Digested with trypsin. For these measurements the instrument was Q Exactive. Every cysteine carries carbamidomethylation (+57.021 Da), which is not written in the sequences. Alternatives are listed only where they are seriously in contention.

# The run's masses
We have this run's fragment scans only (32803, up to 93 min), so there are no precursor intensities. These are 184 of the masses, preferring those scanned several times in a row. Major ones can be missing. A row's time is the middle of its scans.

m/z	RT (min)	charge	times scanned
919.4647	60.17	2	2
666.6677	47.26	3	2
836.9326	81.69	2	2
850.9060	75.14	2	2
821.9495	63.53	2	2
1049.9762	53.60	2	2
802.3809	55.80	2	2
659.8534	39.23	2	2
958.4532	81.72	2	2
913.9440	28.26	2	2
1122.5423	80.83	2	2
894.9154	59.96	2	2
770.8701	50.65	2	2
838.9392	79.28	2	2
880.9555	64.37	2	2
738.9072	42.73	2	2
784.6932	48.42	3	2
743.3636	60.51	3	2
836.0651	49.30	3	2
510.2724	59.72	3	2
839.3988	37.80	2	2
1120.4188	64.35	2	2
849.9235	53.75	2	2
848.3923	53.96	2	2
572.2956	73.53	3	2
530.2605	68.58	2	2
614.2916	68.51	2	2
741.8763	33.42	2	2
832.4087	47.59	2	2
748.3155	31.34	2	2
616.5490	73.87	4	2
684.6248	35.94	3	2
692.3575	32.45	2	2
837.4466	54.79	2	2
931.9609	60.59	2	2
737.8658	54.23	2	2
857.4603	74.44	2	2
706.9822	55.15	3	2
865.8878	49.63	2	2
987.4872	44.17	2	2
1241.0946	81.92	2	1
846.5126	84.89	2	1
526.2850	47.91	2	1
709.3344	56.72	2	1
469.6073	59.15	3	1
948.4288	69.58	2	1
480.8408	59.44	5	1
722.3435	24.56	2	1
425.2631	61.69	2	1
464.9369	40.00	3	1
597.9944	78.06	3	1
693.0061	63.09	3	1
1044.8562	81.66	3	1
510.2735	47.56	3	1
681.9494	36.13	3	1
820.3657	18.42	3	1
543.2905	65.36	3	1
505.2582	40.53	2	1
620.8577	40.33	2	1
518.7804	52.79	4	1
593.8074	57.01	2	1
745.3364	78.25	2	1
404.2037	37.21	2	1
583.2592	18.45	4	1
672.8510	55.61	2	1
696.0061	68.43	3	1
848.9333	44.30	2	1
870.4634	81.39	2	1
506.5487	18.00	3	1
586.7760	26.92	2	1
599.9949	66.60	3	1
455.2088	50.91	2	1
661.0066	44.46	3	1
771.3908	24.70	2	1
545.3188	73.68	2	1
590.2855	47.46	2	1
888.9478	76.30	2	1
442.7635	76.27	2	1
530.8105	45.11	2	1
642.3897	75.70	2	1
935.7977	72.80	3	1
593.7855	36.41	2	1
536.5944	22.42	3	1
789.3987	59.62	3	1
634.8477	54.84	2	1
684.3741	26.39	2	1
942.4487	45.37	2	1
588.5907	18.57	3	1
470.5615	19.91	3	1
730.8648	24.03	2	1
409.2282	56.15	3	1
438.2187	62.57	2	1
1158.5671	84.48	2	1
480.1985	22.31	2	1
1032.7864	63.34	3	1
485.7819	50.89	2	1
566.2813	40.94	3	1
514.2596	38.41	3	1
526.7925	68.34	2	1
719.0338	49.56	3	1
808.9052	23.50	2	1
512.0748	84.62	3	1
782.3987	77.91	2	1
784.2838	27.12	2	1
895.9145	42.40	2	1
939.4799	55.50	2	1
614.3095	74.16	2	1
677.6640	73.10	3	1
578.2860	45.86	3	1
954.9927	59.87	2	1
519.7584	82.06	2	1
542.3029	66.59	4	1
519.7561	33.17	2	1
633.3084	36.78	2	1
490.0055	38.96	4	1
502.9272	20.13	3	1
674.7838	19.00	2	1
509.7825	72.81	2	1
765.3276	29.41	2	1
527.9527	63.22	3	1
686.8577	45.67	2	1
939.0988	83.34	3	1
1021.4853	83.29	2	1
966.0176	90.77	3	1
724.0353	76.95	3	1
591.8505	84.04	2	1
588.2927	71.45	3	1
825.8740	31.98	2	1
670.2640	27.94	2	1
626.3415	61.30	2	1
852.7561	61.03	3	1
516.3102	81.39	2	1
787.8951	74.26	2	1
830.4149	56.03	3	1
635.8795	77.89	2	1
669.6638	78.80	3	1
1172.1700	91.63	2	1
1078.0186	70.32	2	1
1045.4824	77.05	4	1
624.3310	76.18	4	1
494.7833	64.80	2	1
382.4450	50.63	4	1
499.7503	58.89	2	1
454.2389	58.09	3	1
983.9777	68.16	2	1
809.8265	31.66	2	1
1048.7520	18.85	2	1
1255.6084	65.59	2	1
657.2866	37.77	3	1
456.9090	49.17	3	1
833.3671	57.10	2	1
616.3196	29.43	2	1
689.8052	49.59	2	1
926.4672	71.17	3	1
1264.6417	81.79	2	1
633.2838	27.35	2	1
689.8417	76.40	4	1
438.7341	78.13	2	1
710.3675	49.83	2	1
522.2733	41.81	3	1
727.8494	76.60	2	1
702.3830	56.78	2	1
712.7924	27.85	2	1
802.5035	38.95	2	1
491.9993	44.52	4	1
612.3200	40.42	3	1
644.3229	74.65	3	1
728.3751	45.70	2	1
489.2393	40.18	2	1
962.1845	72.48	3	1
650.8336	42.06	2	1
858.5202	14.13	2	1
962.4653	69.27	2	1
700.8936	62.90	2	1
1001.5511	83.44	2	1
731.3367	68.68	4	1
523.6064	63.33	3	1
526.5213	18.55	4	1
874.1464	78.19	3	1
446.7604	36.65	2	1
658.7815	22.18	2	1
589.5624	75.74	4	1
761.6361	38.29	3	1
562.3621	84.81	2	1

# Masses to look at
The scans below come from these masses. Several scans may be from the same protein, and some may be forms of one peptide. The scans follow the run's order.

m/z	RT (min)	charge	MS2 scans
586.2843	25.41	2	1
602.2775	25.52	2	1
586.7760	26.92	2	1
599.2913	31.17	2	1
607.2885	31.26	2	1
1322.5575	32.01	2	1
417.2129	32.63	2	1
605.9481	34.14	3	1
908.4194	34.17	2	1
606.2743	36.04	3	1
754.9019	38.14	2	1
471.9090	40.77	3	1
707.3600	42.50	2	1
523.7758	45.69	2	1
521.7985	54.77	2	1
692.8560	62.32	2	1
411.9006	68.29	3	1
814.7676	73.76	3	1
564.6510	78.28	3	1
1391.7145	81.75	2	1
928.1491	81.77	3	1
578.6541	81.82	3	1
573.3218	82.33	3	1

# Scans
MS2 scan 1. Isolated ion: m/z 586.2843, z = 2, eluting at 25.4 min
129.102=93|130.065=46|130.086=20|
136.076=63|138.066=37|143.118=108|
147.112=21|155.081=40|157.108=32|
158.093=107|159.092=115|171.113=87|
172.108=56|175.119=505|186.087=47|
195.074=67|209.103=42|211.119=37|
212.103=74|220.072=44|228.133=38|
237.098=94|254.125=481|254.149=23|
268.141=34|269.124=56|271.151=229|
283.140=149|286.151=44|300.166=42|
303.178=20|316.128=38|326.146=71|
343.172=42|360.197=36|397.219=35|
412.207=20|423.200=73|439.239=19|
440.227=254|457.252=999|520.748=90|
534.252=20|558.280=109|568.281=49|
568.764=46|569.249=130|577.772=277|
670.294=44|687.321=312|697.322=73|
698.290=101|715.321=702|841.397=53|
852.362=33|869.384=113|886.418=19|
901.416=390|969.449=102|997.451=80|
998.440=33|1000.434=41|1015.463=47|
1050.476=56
Putative IDs:
  NRWEEPGQR: 0.99
Matched peaks:
ion	m/z
int(PG)	155.081
y1-H2O	157.108
y1-NH3	158.093
imm. W	159.092
y1	175.119
int(GQ)	186.087
b2-NH3	254.125
b2	271.151
int(PGQ)	283.140
y2-NH3	286.151
y2	303.178
int(WE)	316.128
y3-NH3	343.172
y3	360.197
y4-H2O	439.239
y4-NH3	440.227
y4	457.252
y8-NH3 2+	520.748
y5-H2O	568.281
b4-NH3	569.249
parent-NH3 2+	577.772
a5	687.321
y6-H2O	697.322
b5-NH3	698.290
b5	715.321
a7	841.397
b7-NH3	852.362
b7	869.384
y7	901.416
a8	969.449
b8	997.451

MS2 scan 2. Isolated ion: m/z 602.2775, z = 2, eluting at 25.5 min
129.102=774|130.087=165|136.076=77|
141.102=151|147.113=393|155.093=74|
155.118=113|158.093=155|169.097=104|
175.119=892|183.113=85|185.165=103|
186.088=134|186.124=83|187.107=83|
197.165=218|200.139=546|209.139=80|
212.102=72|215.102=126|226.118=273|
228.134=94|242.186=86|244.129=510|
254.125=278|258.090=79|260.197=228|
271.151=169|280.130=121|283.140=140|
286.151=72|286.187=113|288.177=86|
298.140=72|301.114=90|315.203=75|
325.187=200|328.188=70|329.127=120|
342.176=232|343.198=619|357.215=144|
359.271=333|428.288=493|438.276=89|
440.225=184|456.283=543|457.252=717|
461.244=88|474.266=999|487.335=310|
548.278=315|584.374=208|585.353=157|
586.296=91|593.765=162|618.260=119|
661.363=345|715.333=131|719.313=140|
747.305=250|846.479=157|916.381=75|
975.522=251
Against scan 1, the neutral mass is about 31.99 Da heavier. Recurring here: scan 1's b2, y1 and y4. Shifted by that mass: that scan's b5 to 747.305.
Putative IDs:
  NRW[Dioxidation]EEPGQR: 0.90
Matched peaks:
ion	m/z
y1-NH3	158.093
y1	175.119
b2-NH3	254.125
b2	271.151
int(PGQ)	283.140
y2-NH3	286.151
y4-NH3	440.225
y4	457.252
y5	586.296
parent-NH3 2+	593.765
b4	618.260
y6	715.333
a5	719.313
b5	747.305
y7-NH3	916.381

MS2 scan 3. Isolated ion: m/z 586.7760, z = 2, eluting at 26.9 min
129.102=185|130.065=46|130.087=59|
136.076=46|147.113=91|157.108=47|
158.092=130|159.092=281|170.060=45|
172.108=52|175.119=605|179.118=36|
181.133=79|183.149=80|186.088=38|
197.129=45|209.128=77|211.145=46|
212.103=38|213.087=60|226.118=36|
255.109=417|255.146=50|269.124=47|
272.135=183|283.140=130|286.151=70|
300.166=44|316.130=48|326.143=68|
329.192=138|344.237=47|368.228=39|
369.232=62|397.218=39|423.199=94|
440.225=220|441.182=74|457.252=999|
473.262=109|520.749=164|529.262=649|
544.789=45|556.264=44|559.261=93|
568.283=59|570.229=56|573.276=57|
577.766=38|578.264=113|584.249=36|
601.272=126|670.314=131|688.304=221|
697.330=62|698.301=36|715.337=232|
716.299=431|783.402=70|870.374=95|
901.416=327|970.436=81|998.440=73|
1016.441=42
Against scan 1, the neutral mass is about 0.98 Da heavier. Recurring here: scan 1's y1, y4 and y7. Shifted by that mass: that scan's b2 to 272.135, b5 to 716.299, b7 to 870.374, b8 to 998.440.
Putative IDs:
  N[Deamidated]RWEEPGQR: 0.99
Matched peaks:
ion	m/z
y1-H2O	157.108
y1-NH3	158.092
imm. W	159.092
y1	175.119
int(GQ)	186.088
b2-NH3	255.109
b2	272.135
int(PGQ)	283.140
y2-NH3	286.151
int(WE)	316.130
y4-NH3	440.225
y4	457.252
y8-NH3 2+	520.749
y8 2+	529.262
y5-H2O	568.283
b4-NH3	570.229
parent-H2O 2+	577.766
parent-NH3 2+	578.264
int(RWEE)	601.272
a5	688.304
y6-H2O	697.330
y6	715.337
b5	716.299
b7	870.374
y7	901.416
a8	970.436
b8	998.440

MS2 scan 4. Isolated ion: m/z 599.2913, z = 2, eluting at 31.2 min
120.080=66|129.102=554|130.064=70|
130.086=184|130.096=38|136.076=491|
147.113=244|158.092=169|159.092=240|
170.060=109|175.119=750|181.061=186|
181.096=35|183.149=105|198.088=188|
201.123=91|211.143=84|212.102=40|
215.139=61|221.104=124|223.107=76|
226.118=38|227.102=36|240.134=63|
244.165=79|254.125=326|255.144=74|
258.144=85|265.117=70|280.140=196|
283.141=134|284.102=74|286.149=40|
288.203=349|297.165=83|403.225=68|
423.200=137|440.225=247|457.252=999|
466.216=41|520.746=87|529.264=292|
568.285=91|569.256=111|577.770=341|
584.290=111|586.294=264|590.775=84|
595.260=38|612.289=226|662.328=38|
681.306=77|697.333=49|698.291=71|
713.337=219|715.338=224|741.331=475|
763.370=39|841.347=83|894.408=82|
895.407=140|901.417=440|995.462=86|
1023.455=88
Compared with scan 1, this peptide measures about 26.01 Da heavier. The peaks in common include that scan's y1, y4 and y7. Moved by the same mass: that scan's b2 to 297.165, b5 to 741.331, b7 to 895.407, b8 to 1023.455.
Putative IDs:
  [Delta:H(2)C(2)]-NRWEEPGQR: 0.90
Matched peaks:
ion	m/z
y1-NH3	158.092
imm. W	159.092
y1	175.119
int(EP)	227.102
b2-NH3	280.140
int(PGQ)	283.141
y2-NH3	286.149
b2	297.165
y4-NH3	440.225
y4	457.252
b3-NH3	466.216
y8-NH3 2+	520.746
y8 2+	529.264
y5-H2O	568.285
y5	586.294
parent-NH3 2+	590.775
b4-NH3	595.260
b4	612.289
y6-H2O	697.333
a5	713.337
y6	715.338
b5	741.331
b7	895.407
y7	901.417
b8	1023.455

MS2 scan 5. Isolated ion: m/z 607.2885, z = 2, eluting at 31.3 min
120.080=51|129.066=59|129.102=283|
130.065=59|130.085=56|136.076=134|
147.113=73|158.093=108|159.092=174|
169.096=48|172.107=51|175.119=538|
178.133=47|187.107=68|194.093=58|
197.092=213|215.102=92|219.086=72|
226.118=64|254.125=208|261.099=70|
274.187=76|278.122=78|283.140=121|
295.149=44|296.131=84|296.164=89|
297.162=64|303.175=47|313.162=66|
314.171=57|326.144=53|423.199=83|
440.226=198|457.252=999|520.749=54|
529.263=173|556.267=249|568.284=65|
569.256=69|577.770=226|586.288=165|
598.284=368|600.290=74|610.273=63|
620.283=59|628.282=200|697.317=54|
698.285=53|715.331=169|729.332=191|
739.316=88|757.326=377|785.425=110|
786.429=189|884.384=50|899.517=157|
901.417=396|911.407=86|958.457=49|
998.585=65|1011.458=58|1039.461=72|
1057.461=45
Relative to scan 1, this peptide measures about 42.01 Da heavier. Recurring here: that scan's y1, y2, y4 and y7. Moved by the same mass: scan 1's b2 to 313.162, b5 to 757.326, b7 to 911.407, b8 to 1039.461.
Putative IDs:
  [Acetyl]-NRWEEPGQR: 0.90
Matched peaks:
ion	m/z
a1	129.066
y1-NH3	158.093
imm. W	159.092
y1	175.119
int(PGQ)	283.140
b2-H2O	295.149
y2	303.175
b2	313.162
y4-NH3	440.226
y4	457.252
y8-NH3 2+	520.749
y8 2+	529.263
y5-H2O	568.284
parent-H2O 2+	598.284
a4	600.290
b4-H2O	610.273
b4	628.282
y6	715.331
a5	729.332
b5-H2O	739.316
b5	757.326
y7-NH3	884.384
y7	901.417
b7	911.407
b8	1039.461

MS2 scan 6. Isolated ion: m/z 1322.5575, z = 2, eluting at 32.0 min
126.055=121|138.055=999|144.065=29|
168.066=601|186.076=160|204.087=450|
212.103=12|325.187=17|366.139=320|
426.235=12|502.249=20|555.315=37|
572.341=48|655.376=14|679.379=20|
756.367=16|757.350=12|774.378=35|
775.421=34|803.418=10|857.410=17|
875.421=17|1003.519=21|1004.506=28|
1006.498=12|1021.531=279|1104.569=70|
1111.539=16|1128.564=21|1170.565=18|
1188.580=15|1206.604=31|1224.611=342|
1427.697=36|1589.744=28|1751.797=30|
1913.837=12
Putative IDs:
  AFSGSPN[Glycan:HexNAc4Hex5]LTK: 0.90
Matched peaks:
ion	m/z
oxonium HexNAc fragment	138.055
oxonium HexNAc fragment	144.065
oxonium HexNAc-2H2O	168.066
oxonium HexNAc-H2O	186.076
oxonium HexNAc	204.087
int(PN)	212.103
int(PNL)	325.187
oxonium HexHexNAc	366.139
int(PNLT)	426.235
y5-NH3	555.315
y5	572.341
b8-H2O	756.367
b8-NH3	757.350
b8	774.378
y8	803.418
b9-H2O	857.410
b9	875.421
Y0	1021.531
Y1	1224.611
Y2	1427.697
Y3	1589.744
Y4	1751.797
Y5	1913.837

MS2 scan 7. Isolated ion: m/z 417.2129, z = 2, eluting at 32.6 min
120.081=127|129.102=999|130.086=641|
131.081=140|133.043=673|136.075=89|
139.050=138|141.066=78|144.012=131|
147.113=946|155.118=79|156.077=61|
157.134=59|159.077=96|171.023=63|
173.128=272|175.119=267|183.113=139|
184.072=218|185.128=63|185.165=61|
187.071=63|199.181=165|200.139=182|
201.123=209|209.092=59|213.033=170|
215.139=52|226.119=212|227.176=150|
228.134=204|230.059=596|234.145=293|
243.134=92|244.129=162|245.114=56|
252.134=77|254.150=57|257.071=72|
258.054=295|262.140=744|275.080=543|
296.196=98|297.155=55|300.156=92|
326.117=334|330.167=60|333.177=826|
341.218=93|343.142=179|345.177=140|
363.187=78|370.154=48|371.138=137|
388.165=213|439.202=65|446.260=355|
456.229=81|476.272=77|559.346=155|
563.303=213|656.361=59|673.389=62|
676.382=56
Putative IDs:
  CNLLADK: 0.99
Matched peaks:
ion	m/z
y1-H2O	129.102
y1-NH3	130.086
a1	133.043
y1	147.113
int(LA-CO)	157.134
int(AD-CO)	159.077
int(LA)	185.128
int(AD)	187.071
int(LL-CO)	199.181
int(NL-CO)	200.139
int(LL)	227.176
int(NL)	228.134
y2-H2O	244.129
y2-NH3	245.114
b2-H2O	257.071
b2-NH3	258.054
y2	262.140
b2	275.080
int(LAD)	300.156
y3	333.177
int(NLL)	341.218
b3-H2O	370.154
b3-NH3	371.138
b3	388.165
y4	446.260
y5	559.346
y6-NH3	656.361
y6	673.389

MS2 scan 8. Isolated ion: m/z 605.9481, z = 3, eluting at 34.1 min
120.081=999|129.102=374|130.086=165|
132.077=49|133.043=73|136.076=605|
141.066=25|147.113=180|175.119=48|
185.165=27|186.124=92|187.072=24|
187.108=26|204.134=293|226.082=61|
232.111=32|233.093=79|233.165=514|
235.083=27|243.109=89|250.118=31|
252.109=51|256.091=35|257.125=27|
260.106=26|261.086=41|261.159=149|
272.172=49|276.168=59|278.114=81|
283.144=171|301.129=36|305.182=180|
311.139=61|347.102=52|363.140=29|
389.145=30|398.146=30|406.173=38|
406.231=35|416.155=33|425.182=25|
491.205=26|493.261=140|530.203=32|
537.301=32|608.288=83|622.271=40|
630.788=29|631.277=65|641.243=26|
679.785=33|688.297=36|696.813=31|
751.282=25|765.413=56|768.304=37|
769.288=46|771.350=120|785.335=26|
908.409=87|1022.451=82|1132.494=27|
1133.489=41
Putative IDs:
  IFYNQQNHYDSTTGK: 0.99
Matched peaks:
ion	m/z
imm. F	120.081
y1-H2O	129.102
y1-NH3	130.086
imm. Y	136.076
y1	147.113
y2-H2O	186.124
y2-NH3	187.108
y2	204.134
a2	233.165
int(NQ)	243.109
int(YN-CO)	250.118
int(NH)	252.109
int(QQ)	257.125
b2	261.159
int(YN)	278.114
int(FY-CO)	283.144
int(HY)	301.129
y3	305.182
int(FY)	311.139
int(YNQ)	406.173
y4	406.231
int(HYD)	416.155
int(FYN)	425.182
y5	493.261
y6	608.288
y11-H2O 2+	630.788
y11-NH3 2+	631.277
y12-NH3 2+	688.297
y12 2+	696.813
y7	771.350
y9	1022.451
y10-H2O	1132.494
y10-NH3	1133.489

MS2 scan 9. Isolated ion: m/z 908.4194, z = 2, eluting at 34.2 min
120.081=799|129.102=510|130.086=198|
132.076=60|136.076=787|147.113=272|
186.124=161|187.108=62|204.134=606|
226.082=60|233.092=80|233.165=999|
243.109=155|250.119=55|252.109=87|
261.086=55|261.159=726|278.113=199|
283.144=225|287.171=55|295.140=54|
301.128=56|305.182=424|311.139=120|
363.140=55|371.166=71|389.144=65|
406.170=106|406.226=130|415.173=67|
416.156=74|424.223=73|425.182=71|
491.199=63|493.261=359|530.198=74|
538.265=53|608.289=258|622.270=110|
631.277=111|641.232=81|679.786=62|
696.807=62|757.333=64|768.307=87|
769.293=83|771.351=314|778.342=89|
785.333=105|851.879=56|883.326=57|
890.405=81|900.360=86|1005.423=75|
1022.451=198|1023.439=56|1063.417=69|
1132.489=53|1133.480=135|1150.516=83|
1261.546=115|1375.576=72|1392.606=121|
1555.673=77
The same neutral mass as scan 8, in a different charge state and at about the same time. The peaks in common include scan 8's y2, y3, y4, y5, y6, y7, y9 and y12 2+.
Putative IDs:
  IFYNQQNHYDSTTGK: 0.99
Matched peaks:
ion	m/z
imm. F	120.081
y1-H2O	129.102
y1-NH3	130.086
imm. Y	136.076
y1	147.113
y2-H2O	186.124
y2-NH3	187.108
y2	204.134
a2	233.165
int(NQ)	243.109
int(YN-CO)	250.119
int(NH)	252.109
b2	261.159
int(YN)	278.113
int(FY-CO)	283.144
y3-H2O	287.171
int(HY)	301.128
y3	305.182
int(FY)	311.139
int(NQQ)	371.166
int(YNQ)	406.170
y4	406.226
int(NHY)	415.173
int(HYD)	416.156
b3	424.223
int(FYN)	425.182
y5	493.261
int(NHYD)	530.198
b4	538.265
y6	608.289
y11-NH3 2+	631.277
y12 2+	696.807
y7	771.351
y13 2+	778.342
y14 2+	851.879
y9-NH3	1005.423
y9	1022.451
y10-NH3	1133.480
y10	1150.516
y11-NH3	1261.546
y12-NH3	1375.576
y12	1392.606
y13	1555.673

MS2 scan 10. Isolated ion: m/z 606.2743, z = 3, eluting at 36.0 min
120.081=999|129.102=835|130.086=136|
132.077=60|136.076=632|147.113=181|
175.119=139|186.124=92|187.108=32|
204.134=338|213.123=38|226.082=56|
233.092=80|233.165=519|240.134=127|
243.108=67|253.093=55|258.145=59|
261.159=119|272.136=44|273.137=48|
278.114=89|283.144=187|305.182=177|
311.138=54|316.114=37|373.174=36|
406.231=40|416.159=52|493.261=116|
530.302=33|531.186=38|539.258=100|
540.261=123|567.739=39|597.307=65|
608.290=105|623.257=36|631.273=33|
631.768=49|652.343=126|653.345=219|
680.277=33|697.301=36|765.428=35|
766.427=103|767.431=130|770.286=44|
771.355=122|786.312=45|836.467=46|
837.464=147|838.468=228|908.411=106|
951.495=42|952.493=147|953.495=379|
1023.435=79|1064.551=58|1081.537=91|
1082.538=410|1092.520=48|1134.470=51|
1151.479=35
Compared with scan 9, this peptide measures about 0.98 Da heavier. Recurring here: that scan's b2, y1, y2, y3, y4, y5, y6 and y7. Shifted by that mass, divided by the ion's charge: that scan's y9 to 1023.435, y12 2+ to 697.301.
Putative IDs:
  IFYNQQN[Deamidated]HYDSTTGK: 0.98
Matched peaks:
ion	m/z
imm. F	120.081
y1-H2O	129.102
y1-NH3	130.086
imm. Y	136.076
y1	147.113
y2-H2O	186.124
y2-NH3	187.108
y2	204.134
a2	233.165
int(NQ)	243.108
int(N[Deamidated]H)	253.093
b2	261.159
int(YN)	278.114
int(FY-CO)	283.144
y3	305.182
int(FY)	311.138
y4	406.231
int(N[Deamidated]HY)	416.159
y5	493.261
int(N[Deamidated]HYD)	531.186
y10-NH3 2+	567.739
y6	608.290
y11-H2O 2+	631.273
y11-NH3 2+	631.768
y12 2+	697.301
y7	771.355
y8	908.411
y9	1023.435
y10-NH3	1134.470

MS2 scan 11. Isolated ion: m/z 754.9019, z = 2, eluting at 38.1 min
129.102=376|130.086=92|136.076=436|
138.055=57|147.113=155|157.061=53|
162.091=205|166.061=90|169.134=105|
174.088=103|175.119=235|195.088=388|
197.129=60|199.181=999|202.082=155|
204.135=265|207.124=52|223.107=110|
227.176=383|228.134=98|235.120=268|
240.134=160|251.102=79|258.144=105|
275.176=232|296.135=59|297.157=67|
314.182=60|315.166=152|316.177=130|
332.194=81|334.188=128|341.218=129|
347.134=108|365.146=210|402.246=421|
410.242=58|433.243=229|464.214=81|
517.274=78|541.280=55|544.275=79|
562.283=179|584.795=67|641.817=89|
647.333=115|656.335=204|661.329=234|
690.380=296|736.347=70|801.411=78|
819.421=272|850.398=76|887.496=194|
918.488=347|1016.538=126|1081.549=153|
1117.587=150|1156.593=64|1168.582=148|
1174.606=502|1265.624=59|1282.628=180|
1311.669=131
Putative IDs:
  LINSYVEKETQGK: 0.99
Matched peaks:
ion	m/z
y1-H2O	129.102
y1-NH3	130.086
imm. Y	136.076
y1	147.113
int(NS-CO)	174.088
a2	199.181
int(NS)	202.082
y2	204.135
int(SY-CO)	223.107
b2	227.176
int(IN)	228.134
int(EK-H2O)	240.134
int(SY)	251.102
int(EK)	258.144
y3-H2O	314.182
y3-NH3	315.166
y3	332.194
b3	341.218
int(NSY-H2O)	347.134
int(NSY)	365.146
b4-H2O	410.242
y4	433.243
int(NSYV)	464.214
y9 2+	541.280
y5-H2O	544.275
y5	562.283
y10 2+	584.795
y11 2+	641.817
b6	690.380
b7-H2O	801.411
b7	819.421
y8	918.488
y9	1081.549
y10	1168.582
y11	1282.628

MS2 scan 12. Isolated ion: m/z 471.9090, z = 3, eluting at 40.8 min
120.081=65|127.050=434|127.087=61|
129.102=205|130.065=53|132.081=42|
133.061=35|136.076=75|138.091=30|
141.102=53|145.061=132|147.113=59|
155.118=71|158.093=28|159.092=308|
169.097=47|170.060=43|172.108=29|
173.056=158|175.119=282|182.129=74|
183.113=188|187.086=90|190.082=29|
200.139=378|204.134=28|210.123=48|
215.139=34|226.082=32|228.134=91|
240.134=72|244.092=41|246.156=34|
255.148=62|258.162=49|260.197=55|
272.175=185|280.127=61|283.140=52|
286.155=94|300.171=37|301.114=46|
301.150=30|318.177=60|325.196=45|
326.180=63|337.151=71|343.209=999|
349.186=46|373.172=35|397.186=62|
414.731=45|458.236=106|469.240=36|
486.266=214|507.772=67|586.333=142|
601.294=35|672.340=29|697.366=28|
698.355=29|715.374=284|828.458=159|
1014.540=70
Putative IDs:
  GDQVWIEKDPAR: 0.99
Matched peaks:
ion	m/z
int(PA-CO)	141.102
a2	145.061
y1-NH3	158.093
imm. W	159.092
int(PA)	169.097
y3 2+	172.108
b2	173.056
y1	175.119
int(QV-CO)	200.139
int(QV)	228.134
int(DQ)	244.092
y2	246.156
int(VW-CO)	258.162
int(WI-CO)	272.175
int(VW)	286.155
int(WI)	300.171
b3	301.114
y3-H2O	325.196
y3-NH3	326.180
y3	343.209
y6-H2O 2+	349.186
int(EKD)	373.172
y7 2+	414.731
y4	458.236
y8 2+	507.772
y5	586.333
y6-H2O	697.366
y6	715.374
y7	828.458
y8	1014.540

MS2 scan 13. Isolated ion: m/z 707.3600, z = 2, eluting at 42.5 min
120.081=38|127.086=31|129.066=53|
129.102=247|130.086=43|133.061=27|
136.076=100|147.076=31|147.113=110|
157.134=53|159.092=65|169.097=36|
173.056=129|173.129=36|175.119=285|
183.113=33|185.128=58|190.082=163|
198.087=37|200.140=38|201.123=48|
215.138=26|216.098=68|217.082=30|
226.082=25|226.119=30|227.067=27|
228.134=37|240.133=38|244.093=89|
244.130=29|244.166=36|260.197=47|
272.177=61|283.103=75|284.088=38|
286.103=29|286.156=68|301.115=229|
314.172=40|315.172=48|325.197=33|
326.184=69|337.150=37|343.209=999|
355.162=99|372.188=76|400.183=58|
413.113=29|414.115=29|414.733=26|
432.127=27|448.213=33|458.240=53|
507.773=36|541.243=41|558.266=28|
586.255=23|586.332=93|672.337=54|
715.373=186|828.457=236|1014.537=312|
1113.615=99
Same neutral mass as scan 12, at another charge, but 2 min later. Shared peaks include that scan's y3, y4, y5, y6, y7, y7 2+, y8 and y8 2+.
Putative IDs:
  GDQVWIEKDPAR: 0.99
Matched peaks:
ion	m/z
imm. W	159.092
int(PA)	169.097
b2	173.056
y1	175.119
int(QV-CO)	200.140
int(DQ-CO)	216.098
int(QV)	228.134
int(DQ)	244.093
int(KD)	244.130
b3-H2O	283.103
b3-NH3	284.088
int(VW)	286.156
b3	301.115
y3-H2O	325.197
y3-NH3	326.184
y3	343.209
a4	372.188
b4	400.183
y7 2+	414.733
y4	458.240
y8 2+	507.773
y5	586.332
y6	715.373
y7	828.457
y8	1014.537
y9	1113.615

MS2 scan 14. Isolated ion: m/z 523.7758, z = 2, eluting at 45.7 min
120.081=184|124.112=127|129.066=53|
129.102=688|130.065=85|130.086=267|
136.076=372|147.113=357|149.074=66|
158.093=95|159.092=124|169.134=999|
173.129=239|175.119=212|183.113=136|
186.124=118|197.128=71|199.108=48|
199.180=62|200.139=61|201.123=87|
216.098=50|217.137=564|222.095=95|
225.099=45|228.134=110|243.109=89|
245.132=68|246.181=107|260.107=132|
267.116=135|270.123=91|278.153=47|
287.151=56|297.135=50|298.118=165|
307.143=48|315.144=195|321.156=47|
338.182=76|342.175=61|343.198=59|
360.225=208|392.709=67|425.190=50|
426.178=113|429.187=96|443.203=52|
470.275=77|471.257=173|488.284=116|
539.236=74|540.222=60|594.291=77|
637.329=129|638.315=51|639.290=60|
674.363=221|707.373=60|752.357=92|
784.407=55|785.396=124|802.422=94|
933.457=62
Putative IDs:
  IMQWQNVK: 0.99
Matched peaks:
ion	m/z
y1-H2O	129.102
y1-NH3	130.086
y1	147.113
imm. W	159.092
a2	217.137
b2	245.132
y2	246.181
int(QNV)	342.175
y3-NH3	343.198
y3	360.225
int(WQN)	429.187
int(QWQ)	443.203
y4-H2O	470.275
y4-NH3	471.257
y4	488.284
y5	674.363
y6-NH3	785.396
y6	802.422
y7	933.457

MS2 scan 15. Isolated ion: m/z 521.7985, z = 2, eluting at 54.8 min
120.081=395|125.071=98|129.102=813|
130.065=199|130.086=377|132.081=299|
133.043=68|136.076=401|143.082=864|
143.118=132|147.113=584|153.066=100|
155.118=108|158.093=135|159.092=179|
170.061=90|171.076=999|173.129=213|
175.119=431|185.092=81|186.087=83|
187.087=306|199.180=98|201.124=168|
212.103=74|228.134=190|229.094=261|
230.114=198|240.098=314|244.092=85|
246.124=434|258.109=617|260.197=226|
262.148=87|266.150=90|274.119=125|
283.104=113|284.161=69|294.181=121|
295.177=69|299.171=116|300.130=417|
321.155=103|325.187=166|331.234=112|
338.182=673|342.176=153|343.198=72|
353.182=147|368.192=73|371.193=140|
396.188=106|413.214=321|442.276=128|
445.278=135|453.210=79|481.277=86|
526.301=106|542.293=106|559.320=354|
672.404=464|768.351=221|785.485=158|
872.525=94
Putative IDs:
  EQILQQVGK: 0.95
Matched peaks:
ion	m/z
y1-H2O	129.102
y1-NH3	130.086
y1	147.113
a2	230.114
b2-H2O	240.098
b2	258.109
a3	343.198
b3-H2O	353.182
b3	371.193
int(QQVG)	413.214
y5-NH3	542.293
y5	559.320
y6	672.404
y7	785.485

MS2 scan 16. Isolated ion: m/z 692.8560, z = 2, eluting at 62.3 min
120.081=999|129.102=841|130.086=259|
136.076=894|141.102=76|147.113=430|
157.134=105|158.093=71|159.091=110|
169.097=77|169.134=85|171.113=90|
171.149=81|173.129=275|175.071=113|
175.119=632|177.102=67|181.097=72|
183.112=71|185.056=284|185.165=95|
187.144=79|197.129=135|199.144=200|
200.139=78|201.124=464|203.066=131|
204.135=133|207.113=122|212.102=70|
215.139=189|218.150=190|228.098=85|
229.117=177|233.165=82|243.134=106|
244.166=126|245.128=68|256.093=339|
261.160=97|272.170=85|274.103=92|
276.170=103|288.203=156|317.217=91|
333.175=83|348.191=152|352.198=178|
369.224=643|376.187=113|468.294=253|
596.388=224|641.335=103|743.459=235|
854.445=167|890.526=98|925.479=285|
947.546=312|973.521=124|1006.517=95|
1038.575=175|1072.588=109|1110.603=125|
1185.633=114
Putative IDs:
  DSAYGFFKVPPR picked at isotope +1: 0.99
Matched peaks:
ion	m/z
imm. F	120.081
imm. Y	136.076
y1-NH3	158.093
int(VP-CO)	169.134
a2	175.071
y1	175.119
b2-H2O	185.056
int(VP)	197.129
b2	203.066
b3-H2O	256.093
y2	272.170
b3	274.103
int(FK)	276.170
y3-NH3	352.198
y3	369.224
y4	468.294
y5	596.388
y6	743.459
y7	890.526
y8	947.546
y9	1110.603

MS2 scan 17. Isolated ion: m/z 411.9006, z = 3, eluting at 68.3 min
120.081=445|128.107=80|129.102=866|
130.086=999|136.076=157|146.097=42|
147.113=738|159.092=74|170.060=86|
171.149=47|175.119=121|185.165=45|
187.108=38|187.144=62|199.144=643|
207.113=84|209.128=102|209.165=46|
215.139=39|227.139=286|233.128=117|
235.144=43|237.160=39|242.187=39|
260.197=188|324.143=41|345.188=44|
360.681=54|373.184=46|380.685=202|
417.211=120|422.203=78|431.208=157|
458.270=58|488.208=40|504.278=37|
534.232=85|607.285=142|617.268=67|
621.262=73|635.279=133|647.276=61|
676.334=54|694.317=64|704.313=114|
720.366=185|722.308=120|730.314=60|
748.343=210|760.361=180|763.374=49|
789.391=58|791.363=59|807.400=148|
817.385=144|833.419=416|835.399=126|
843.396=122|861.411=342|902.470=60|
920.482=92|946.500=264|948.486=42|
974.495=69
Putative IDs:
  AALGRMCTIIK: 0.90
Matched peaks:
ion	m/z
y1-H2O	129.102
y1-NH3	130.086
y1	147.113
y3 2+	187.144
b5 2+	235.144
y2-H2O	242.187
y2	260.197
b7 2+	380.685
b8-H2O 2+	422.203
b8 2+	431.208
b7	760.361
a8	833.419
b8-H2O	843.396
b8	861.411
a9	946.500
b9	974.495

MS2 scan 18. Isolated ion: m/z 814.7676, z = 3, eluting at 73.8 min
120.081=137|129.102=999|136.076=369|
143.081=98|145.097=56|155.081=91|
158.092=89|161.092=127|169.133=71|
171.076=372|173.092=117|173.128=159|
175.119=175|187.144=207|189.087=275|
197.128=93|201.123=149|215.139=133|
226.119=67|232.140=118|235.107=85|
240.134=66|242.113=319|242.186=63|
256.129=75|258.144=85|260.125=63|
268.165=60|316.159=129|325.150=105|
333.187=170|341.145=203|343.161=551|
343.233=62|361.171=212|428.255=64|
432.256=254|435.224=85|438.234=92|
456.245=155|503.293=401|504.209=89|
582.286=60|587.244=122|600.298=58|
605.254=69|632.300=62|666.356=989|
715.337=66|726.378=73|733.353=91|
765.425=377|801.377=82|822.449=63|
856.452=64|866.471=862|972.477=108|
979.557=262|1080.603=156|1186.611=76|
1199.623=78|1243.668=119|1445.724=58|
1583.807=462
Putative IDs:
  STATISGLKPGADYTITVYAVTGR: 0.99
Matched peaks:
ion	m/z
imm. Y	136.076
int(TA-CO)	145.097
int(PG)	155.081
y1-NH3	158.092
a2	161.092
b2-H2O	171.076
int(TA)	173.092
int(IS-CO)	173.128
y1	175.119
int(TI-CO)	187.144
b2	189.087
int(TI-H2O)	197.128
int(IS)	201.123
int(TI)	215.139
int(PGA)	226.119
y2	232.140
int(YA)	235.107
int(ISG-H2O)	240.134
b3-H2O	242.113
int(LK)	242.186
int(ISG)	258.144
b3	260.125
y3-NH3	316.159
y3	333.187
int(PGAD)	341.145
b4-H2O	343.161
b4	361.171
y4	432.256
int(TVYA)	435.224
b5-H2O	456.245
y5	503.293
int(PGADY)	504.209
b7-H2O	600.298
int(PGADYT)	605.254
y6	666.356
y7	765.425
y16 2+	856.452
y8	866.471
y9	979.557
y10	1080.603
b13	1199.623
y11	1243.668
b15-H2O	1445.724
y15	1583.807

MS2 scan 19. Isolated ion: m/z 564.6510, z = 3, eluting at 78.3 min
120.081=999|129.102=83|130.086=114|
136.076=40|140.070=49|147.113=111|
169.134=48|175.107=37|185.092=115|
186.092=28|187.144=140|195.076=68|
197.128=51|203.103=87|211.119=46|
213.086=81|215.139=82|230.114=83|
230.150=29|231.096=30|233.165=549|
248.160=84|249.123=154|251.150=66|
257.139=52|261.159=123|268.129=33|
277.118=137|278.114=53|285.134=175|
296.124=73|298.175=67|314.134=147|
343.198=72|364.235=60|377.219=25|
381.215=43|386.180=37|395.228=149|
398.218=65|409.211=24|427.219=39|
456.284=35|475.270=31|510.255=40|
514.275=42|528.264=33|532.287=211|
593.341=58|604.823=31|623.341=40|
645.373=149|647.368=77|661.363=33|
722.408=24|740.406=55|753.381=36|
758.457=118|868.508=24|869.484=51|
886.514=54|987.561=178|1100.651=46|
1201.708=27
Putative IDs:
  LFETTLTQILHFTK: 0.99
Matched peaks:
ion	m/z
imm. F	120.081
y1-H2O	129.102
y1-NH3	130.086
y1	147.113
int(TT-CO)	175.107
int(TT-H2O)	185.092
int(TL-CO)	187.144
int(TL-H2O)	197.128
int(TT)	203.103
int(ET-H2O)	213.086
int(TL)	215.139
int(TQ)	230.114
y2-H2O	230.150
int(ET)	231.096
a2	233.165
y2	248.160
int(FT)	249.123
int(LH)	251.150
int(HF-CO)	257.139
b2	261.159
int(FE)	277.118
int(HF)	285.134
int(LTQ)	343.198
int(ILH)	364.235
y3-H2O	377.219
int(HFT)	386.180
y3	395.228
int(LHF)	398.218
int(LTQI)	456.284
y4-H2O	514.275
y4	532.287
y5	645.373
y6	758.457
y7-H2O	868.508
y7-NH3	869.484
y7	886.514
y8	987.561
y9	1100.651

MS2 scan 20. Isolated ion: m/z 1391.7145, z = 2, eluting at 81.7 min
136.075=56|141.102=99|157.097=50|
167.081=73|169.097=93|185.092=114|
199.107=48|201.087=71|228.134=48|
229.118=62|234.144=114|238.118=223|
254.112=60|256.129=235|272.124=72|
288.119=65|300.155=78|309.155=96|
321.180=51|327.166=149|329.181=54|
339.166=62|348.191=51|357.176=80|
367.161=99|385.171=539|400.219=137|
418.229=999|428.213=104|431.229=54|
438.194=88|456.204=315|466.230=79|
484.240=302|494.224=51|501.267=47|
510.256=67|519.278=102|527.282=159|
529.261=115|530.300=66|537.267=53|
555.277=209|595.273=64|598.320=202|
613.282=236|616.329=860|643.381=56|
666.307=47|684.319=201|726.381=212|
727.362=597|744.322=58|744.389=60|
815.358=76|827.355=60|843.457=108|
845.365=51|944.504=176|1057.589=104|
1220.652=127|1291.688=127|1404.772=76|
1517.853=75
Putative IDs:
  APSAEVEMTSYVLLAYLTVQPTPSSK: 0.99
Matched peaks:
ion	m/z
imm. Y	136.075
a2	141.102
int(PS-CO)	157.097
int(PS-H2O)	167.081
b2	169.097
int(PS)	185.092
int(PT)	199.107
int(AE)	201.087
a3	228.134
int(EV)	229.118
y2	234.144
b3-H2O	238.118
int(PSS-H2O)	254.112
b3	256.129
int(PSS)	272.124
int(SAE)	288.119
int(AEV)	300.155
b4-H2O	309.155
y3	321.180
b4	327.166
int(TVQ)	329.181
int(LAY)	348.191
int(PSAE)	385.171
y4-H2O	400.219
y4	418.229
a5	428.213
b5-H2O	438.194
b5	456.204
int(PSAEV)	484.240
y5-H2O	501.267
y5	519.278
a6	527.282
b6-H2O	537.267
b6	555.277
y6-H2O	598.320
int(PSAEVE)	613.282
y6	616.329
b7-H2O	666.307
b7	684.319
y7-H2O	726.381
y7-NH3	727.362
y7	744.389
b8	815.358
y8	843.457
y9	944.504
y10	1057.589
y11	1220.652
y12	1291.688
y13	1404.772
y14	1517.853

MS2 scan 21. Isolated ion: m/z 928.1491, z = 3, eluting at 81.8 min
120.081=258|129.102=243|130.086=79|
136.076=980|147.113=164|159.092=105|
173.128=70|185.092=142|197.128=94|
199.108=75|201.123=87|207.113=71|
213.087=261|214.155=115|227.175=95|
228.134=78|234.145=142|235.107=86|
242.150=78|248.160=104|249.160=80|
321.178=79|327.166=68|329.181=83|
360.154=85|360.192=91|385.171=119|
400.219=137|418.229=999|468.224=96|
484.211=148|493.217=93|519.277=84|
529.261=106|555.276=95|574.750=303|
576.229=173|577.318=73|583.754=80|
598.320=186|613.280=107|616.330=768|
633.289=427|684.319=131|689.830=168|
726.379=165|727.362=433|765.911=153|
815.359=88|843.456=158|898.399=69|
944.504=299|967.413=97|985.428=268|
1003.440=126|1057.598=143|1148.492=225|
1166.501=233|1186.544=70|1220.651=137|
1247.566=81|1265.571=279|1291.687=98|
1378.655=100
The same neutral mass as scan 20, at another charge and at about the same time. The peaks in common include that scan's y4, y5, y6, y8, y9, y10, y11 and y12.
Putative IDs:
  APSAEVEMTSYVLLAYLTVQPTPSSK: 0.98
Matched peaks:
ion	m/z
y1-H2O	129.102
y1-NH3	130.086
imm. Y	136.076
y1	147.113
int(TV-CO)	173.128
int(PS)	185.092
int(PT)	199.108
int(TV)	201.123
int(AY-CO)	207.113
int(LL)	227.175
a3	228.134
y2	234.145
int(AY)	235.107
y3	321.178
b4	327.166
int(TVQ)	329.181
int(PSAE)	385.171
y4-H2O	400.219
y4	418.229
y5	519.277
b6	555.276
y6-H2O	598.320
int(PSAEVE)	613.280
y6	616.330
b7	684.319
y7-H2O	726.379
y7-NH3	727.362
b8	815.359
y8	843.456
b9-H2O	898.399
y9	944.504
b10-H2O	985.428
b10	1003.440
y10	1057.598
b11-H2O	1148.492
b11	1166.501
y11	1220.651
b12-H2O	1247.566
b12	1265.571
y12	1291.687
b13	1378.655

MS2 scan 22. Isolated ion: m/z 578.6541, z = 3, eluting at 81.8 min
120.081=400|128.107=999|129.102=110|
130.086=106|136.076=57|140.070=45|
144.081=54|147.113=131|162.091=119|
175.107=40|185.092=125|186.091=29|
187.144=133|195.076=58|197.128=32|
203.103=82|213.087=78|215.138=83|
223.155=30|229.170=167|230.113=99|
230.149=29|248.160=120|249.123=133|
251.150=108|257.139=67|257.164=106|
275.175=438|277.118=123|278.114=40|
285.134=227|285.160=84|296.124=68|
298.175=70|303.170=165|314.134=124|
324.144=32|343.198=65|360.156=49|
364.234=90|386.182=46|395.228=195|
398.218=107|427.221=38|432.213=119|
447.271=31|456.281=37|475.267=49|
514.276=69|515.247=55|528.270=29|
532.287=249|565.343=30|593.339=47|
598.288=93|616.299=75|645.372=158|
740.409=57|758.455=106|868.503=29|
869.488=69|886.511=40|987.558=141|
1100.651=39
Relative to scan 19, this peptide measures about 42.01 Da heavier. Shared peaks include scan 19's y2, y3, y4, y5, y6, y7, y8 and y9. Moved by the same mass: that scan's b2 to 303.170.
Putative IDs:
  [Acetyl]-LFETTLTQILHFTK: 0.85
Matched peaks:
ion	m/z
imm. F	120.081
a1	128.107
y1-H2O	129.102
y1-NH3	130.086
y1	147.113
int(TT-CO)	175.107
int(TT-H2O)	185.092
int(TL-CO)	187.144
int(TL-H2O)	197.128
int(TT)	203.103
int(TL)	215.138
int(LH-CO)	223.155
int(TQ)	230.113
y2-H2O	230.149
y2	248.160
int(FT)	249.123
int(LH)	251.150
int(HF-CO)	257.139
a2	275.175
int(FE)	277.118
int(HF)	285.134
b2-H2O	285.160
b2	303.170
int(LTQ)	343.198
int(ILH)	364.234
int(HFT)	386.182
y3	395.228
int(LHF)	398.218
b3	432.213
int(LTQI)	456.281
y4-H2O	514.276
b4-H2O	515.247
y4	532.287
b5-H2O	616.299
y5	645.372
y6	758.455
y7-H2O	868.503
y7-NH3	869.488
y7	886.511
y8	987.558
y9	1100.651

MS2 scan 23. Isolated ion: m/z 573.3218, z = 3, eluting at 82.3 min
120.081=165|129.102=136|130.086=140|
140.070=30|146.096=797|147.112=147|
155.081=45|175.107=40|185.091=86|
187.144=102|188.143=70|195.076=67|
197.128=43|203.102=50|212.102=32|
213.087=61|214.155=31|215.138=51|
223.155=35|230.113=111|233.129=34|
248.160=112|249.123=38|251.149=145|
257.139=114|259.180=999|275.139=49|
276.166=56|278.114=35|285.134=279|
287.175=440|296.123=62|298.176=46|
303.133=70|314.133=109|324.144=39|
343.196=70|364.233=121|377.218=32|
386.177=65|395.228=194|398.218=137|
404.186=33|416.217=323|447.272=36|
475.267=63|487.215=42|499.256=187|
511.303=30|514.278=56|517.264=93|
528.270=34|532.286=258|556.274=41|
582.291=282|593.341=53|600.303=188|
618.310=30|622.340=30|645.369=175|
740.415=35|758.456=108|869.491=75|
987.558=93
Compared with scan 19, this peptide measures about 26.01 Da heavier. The peaks in common include scan 19's y1, y2, y3, y4, y5, y6 and y8. Moved by the same mass: that scan's b2 to 287.175.
Putative IDs:
  [Delta:H(2)C(2)]-LFETTLTQILHFTK: 0.90
Matched peaks:
ion	m/z
imm. F	120.081
y1-H2O	129.102
y1-NH3	130.086
y1	147.112
int(TT-CO)	175.107
int(TT-H2O)	185.091
int(TL-CO)	187.144
int(TL-H2O)	197.128
int(TT)	203.102
int(TQ-H2O)	212.102
int(TL)	215.138
int(LH-CO)	223.155
int(TQ)	230.113
y2	248.160
int(FT)	249.123
int(LH)	251.149
int(HF-CO)	257.139
a2	259.180
int(HF)	285.134
b2	287.175
int(LTQ)	343.196
int(ILH)	364.233
y3-H2O	377.218
y3	395.228
int(LHF)	398.218
b3	416.217
b4-H2O	499.256
int(ILHF)	511.303
y4-H2O	514.278
b4	517.264
y4	532.286
b5-H2O	600.303
b5	618.310
y5	645.369
y6	758.456
y7-NH3	869.491
y8	987.558

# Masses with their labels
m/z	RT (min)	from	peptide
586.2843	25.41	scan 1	NRWEEPGQR
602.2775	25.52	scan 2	NRW[Dioxidation]EEPGQR
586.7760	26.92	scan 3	N[Deamidated]RWEEPGQR
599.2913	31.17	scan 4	[Delta:H(2)C(2)]-NRWEEPGQR
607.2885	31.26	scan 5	[Acetyl]-NRWEEPGQR
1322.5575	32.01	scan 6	AFSGSPN[Glycan:HexNAc4Hex5]LTK
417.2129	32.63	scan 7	CNLLADK
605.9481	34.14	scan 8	IFYNQQNHYDSTTGK
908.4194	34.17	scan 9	IFYNQQNHYDSTTGK
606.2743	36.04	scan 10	IFYNQQN[Deamidated]HYDSTTGK
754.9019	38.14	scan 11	LINSYVEKETQGK
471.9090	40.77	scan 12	GDQVWIEKDPAR
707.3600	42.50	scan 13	GDQVWIEKDPAR
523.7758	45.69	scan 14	IMQWQNVK
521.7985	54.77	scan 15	EQILQQVGK
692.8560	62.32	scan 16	DSAYGFFKVPPR picked at isotope +1
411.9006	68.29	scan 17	AALGRMCTIIK
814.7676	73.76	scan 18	STATISGLKPGADYTITVYAVTGR
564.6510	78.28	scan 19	LFETTLTQILHFTK
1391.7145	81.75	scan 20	APSAEVEMTSYVLLAYLTVQPTPSSK
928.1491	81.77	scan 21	APSAEVEMTSYVLLAYLTVQPTPSSK
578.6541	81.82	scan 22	[Acetyl]-LFETTLTQILHFTK
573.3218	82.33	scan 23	[Delta:H(2)C(2)]-LFETTLTQILHFTK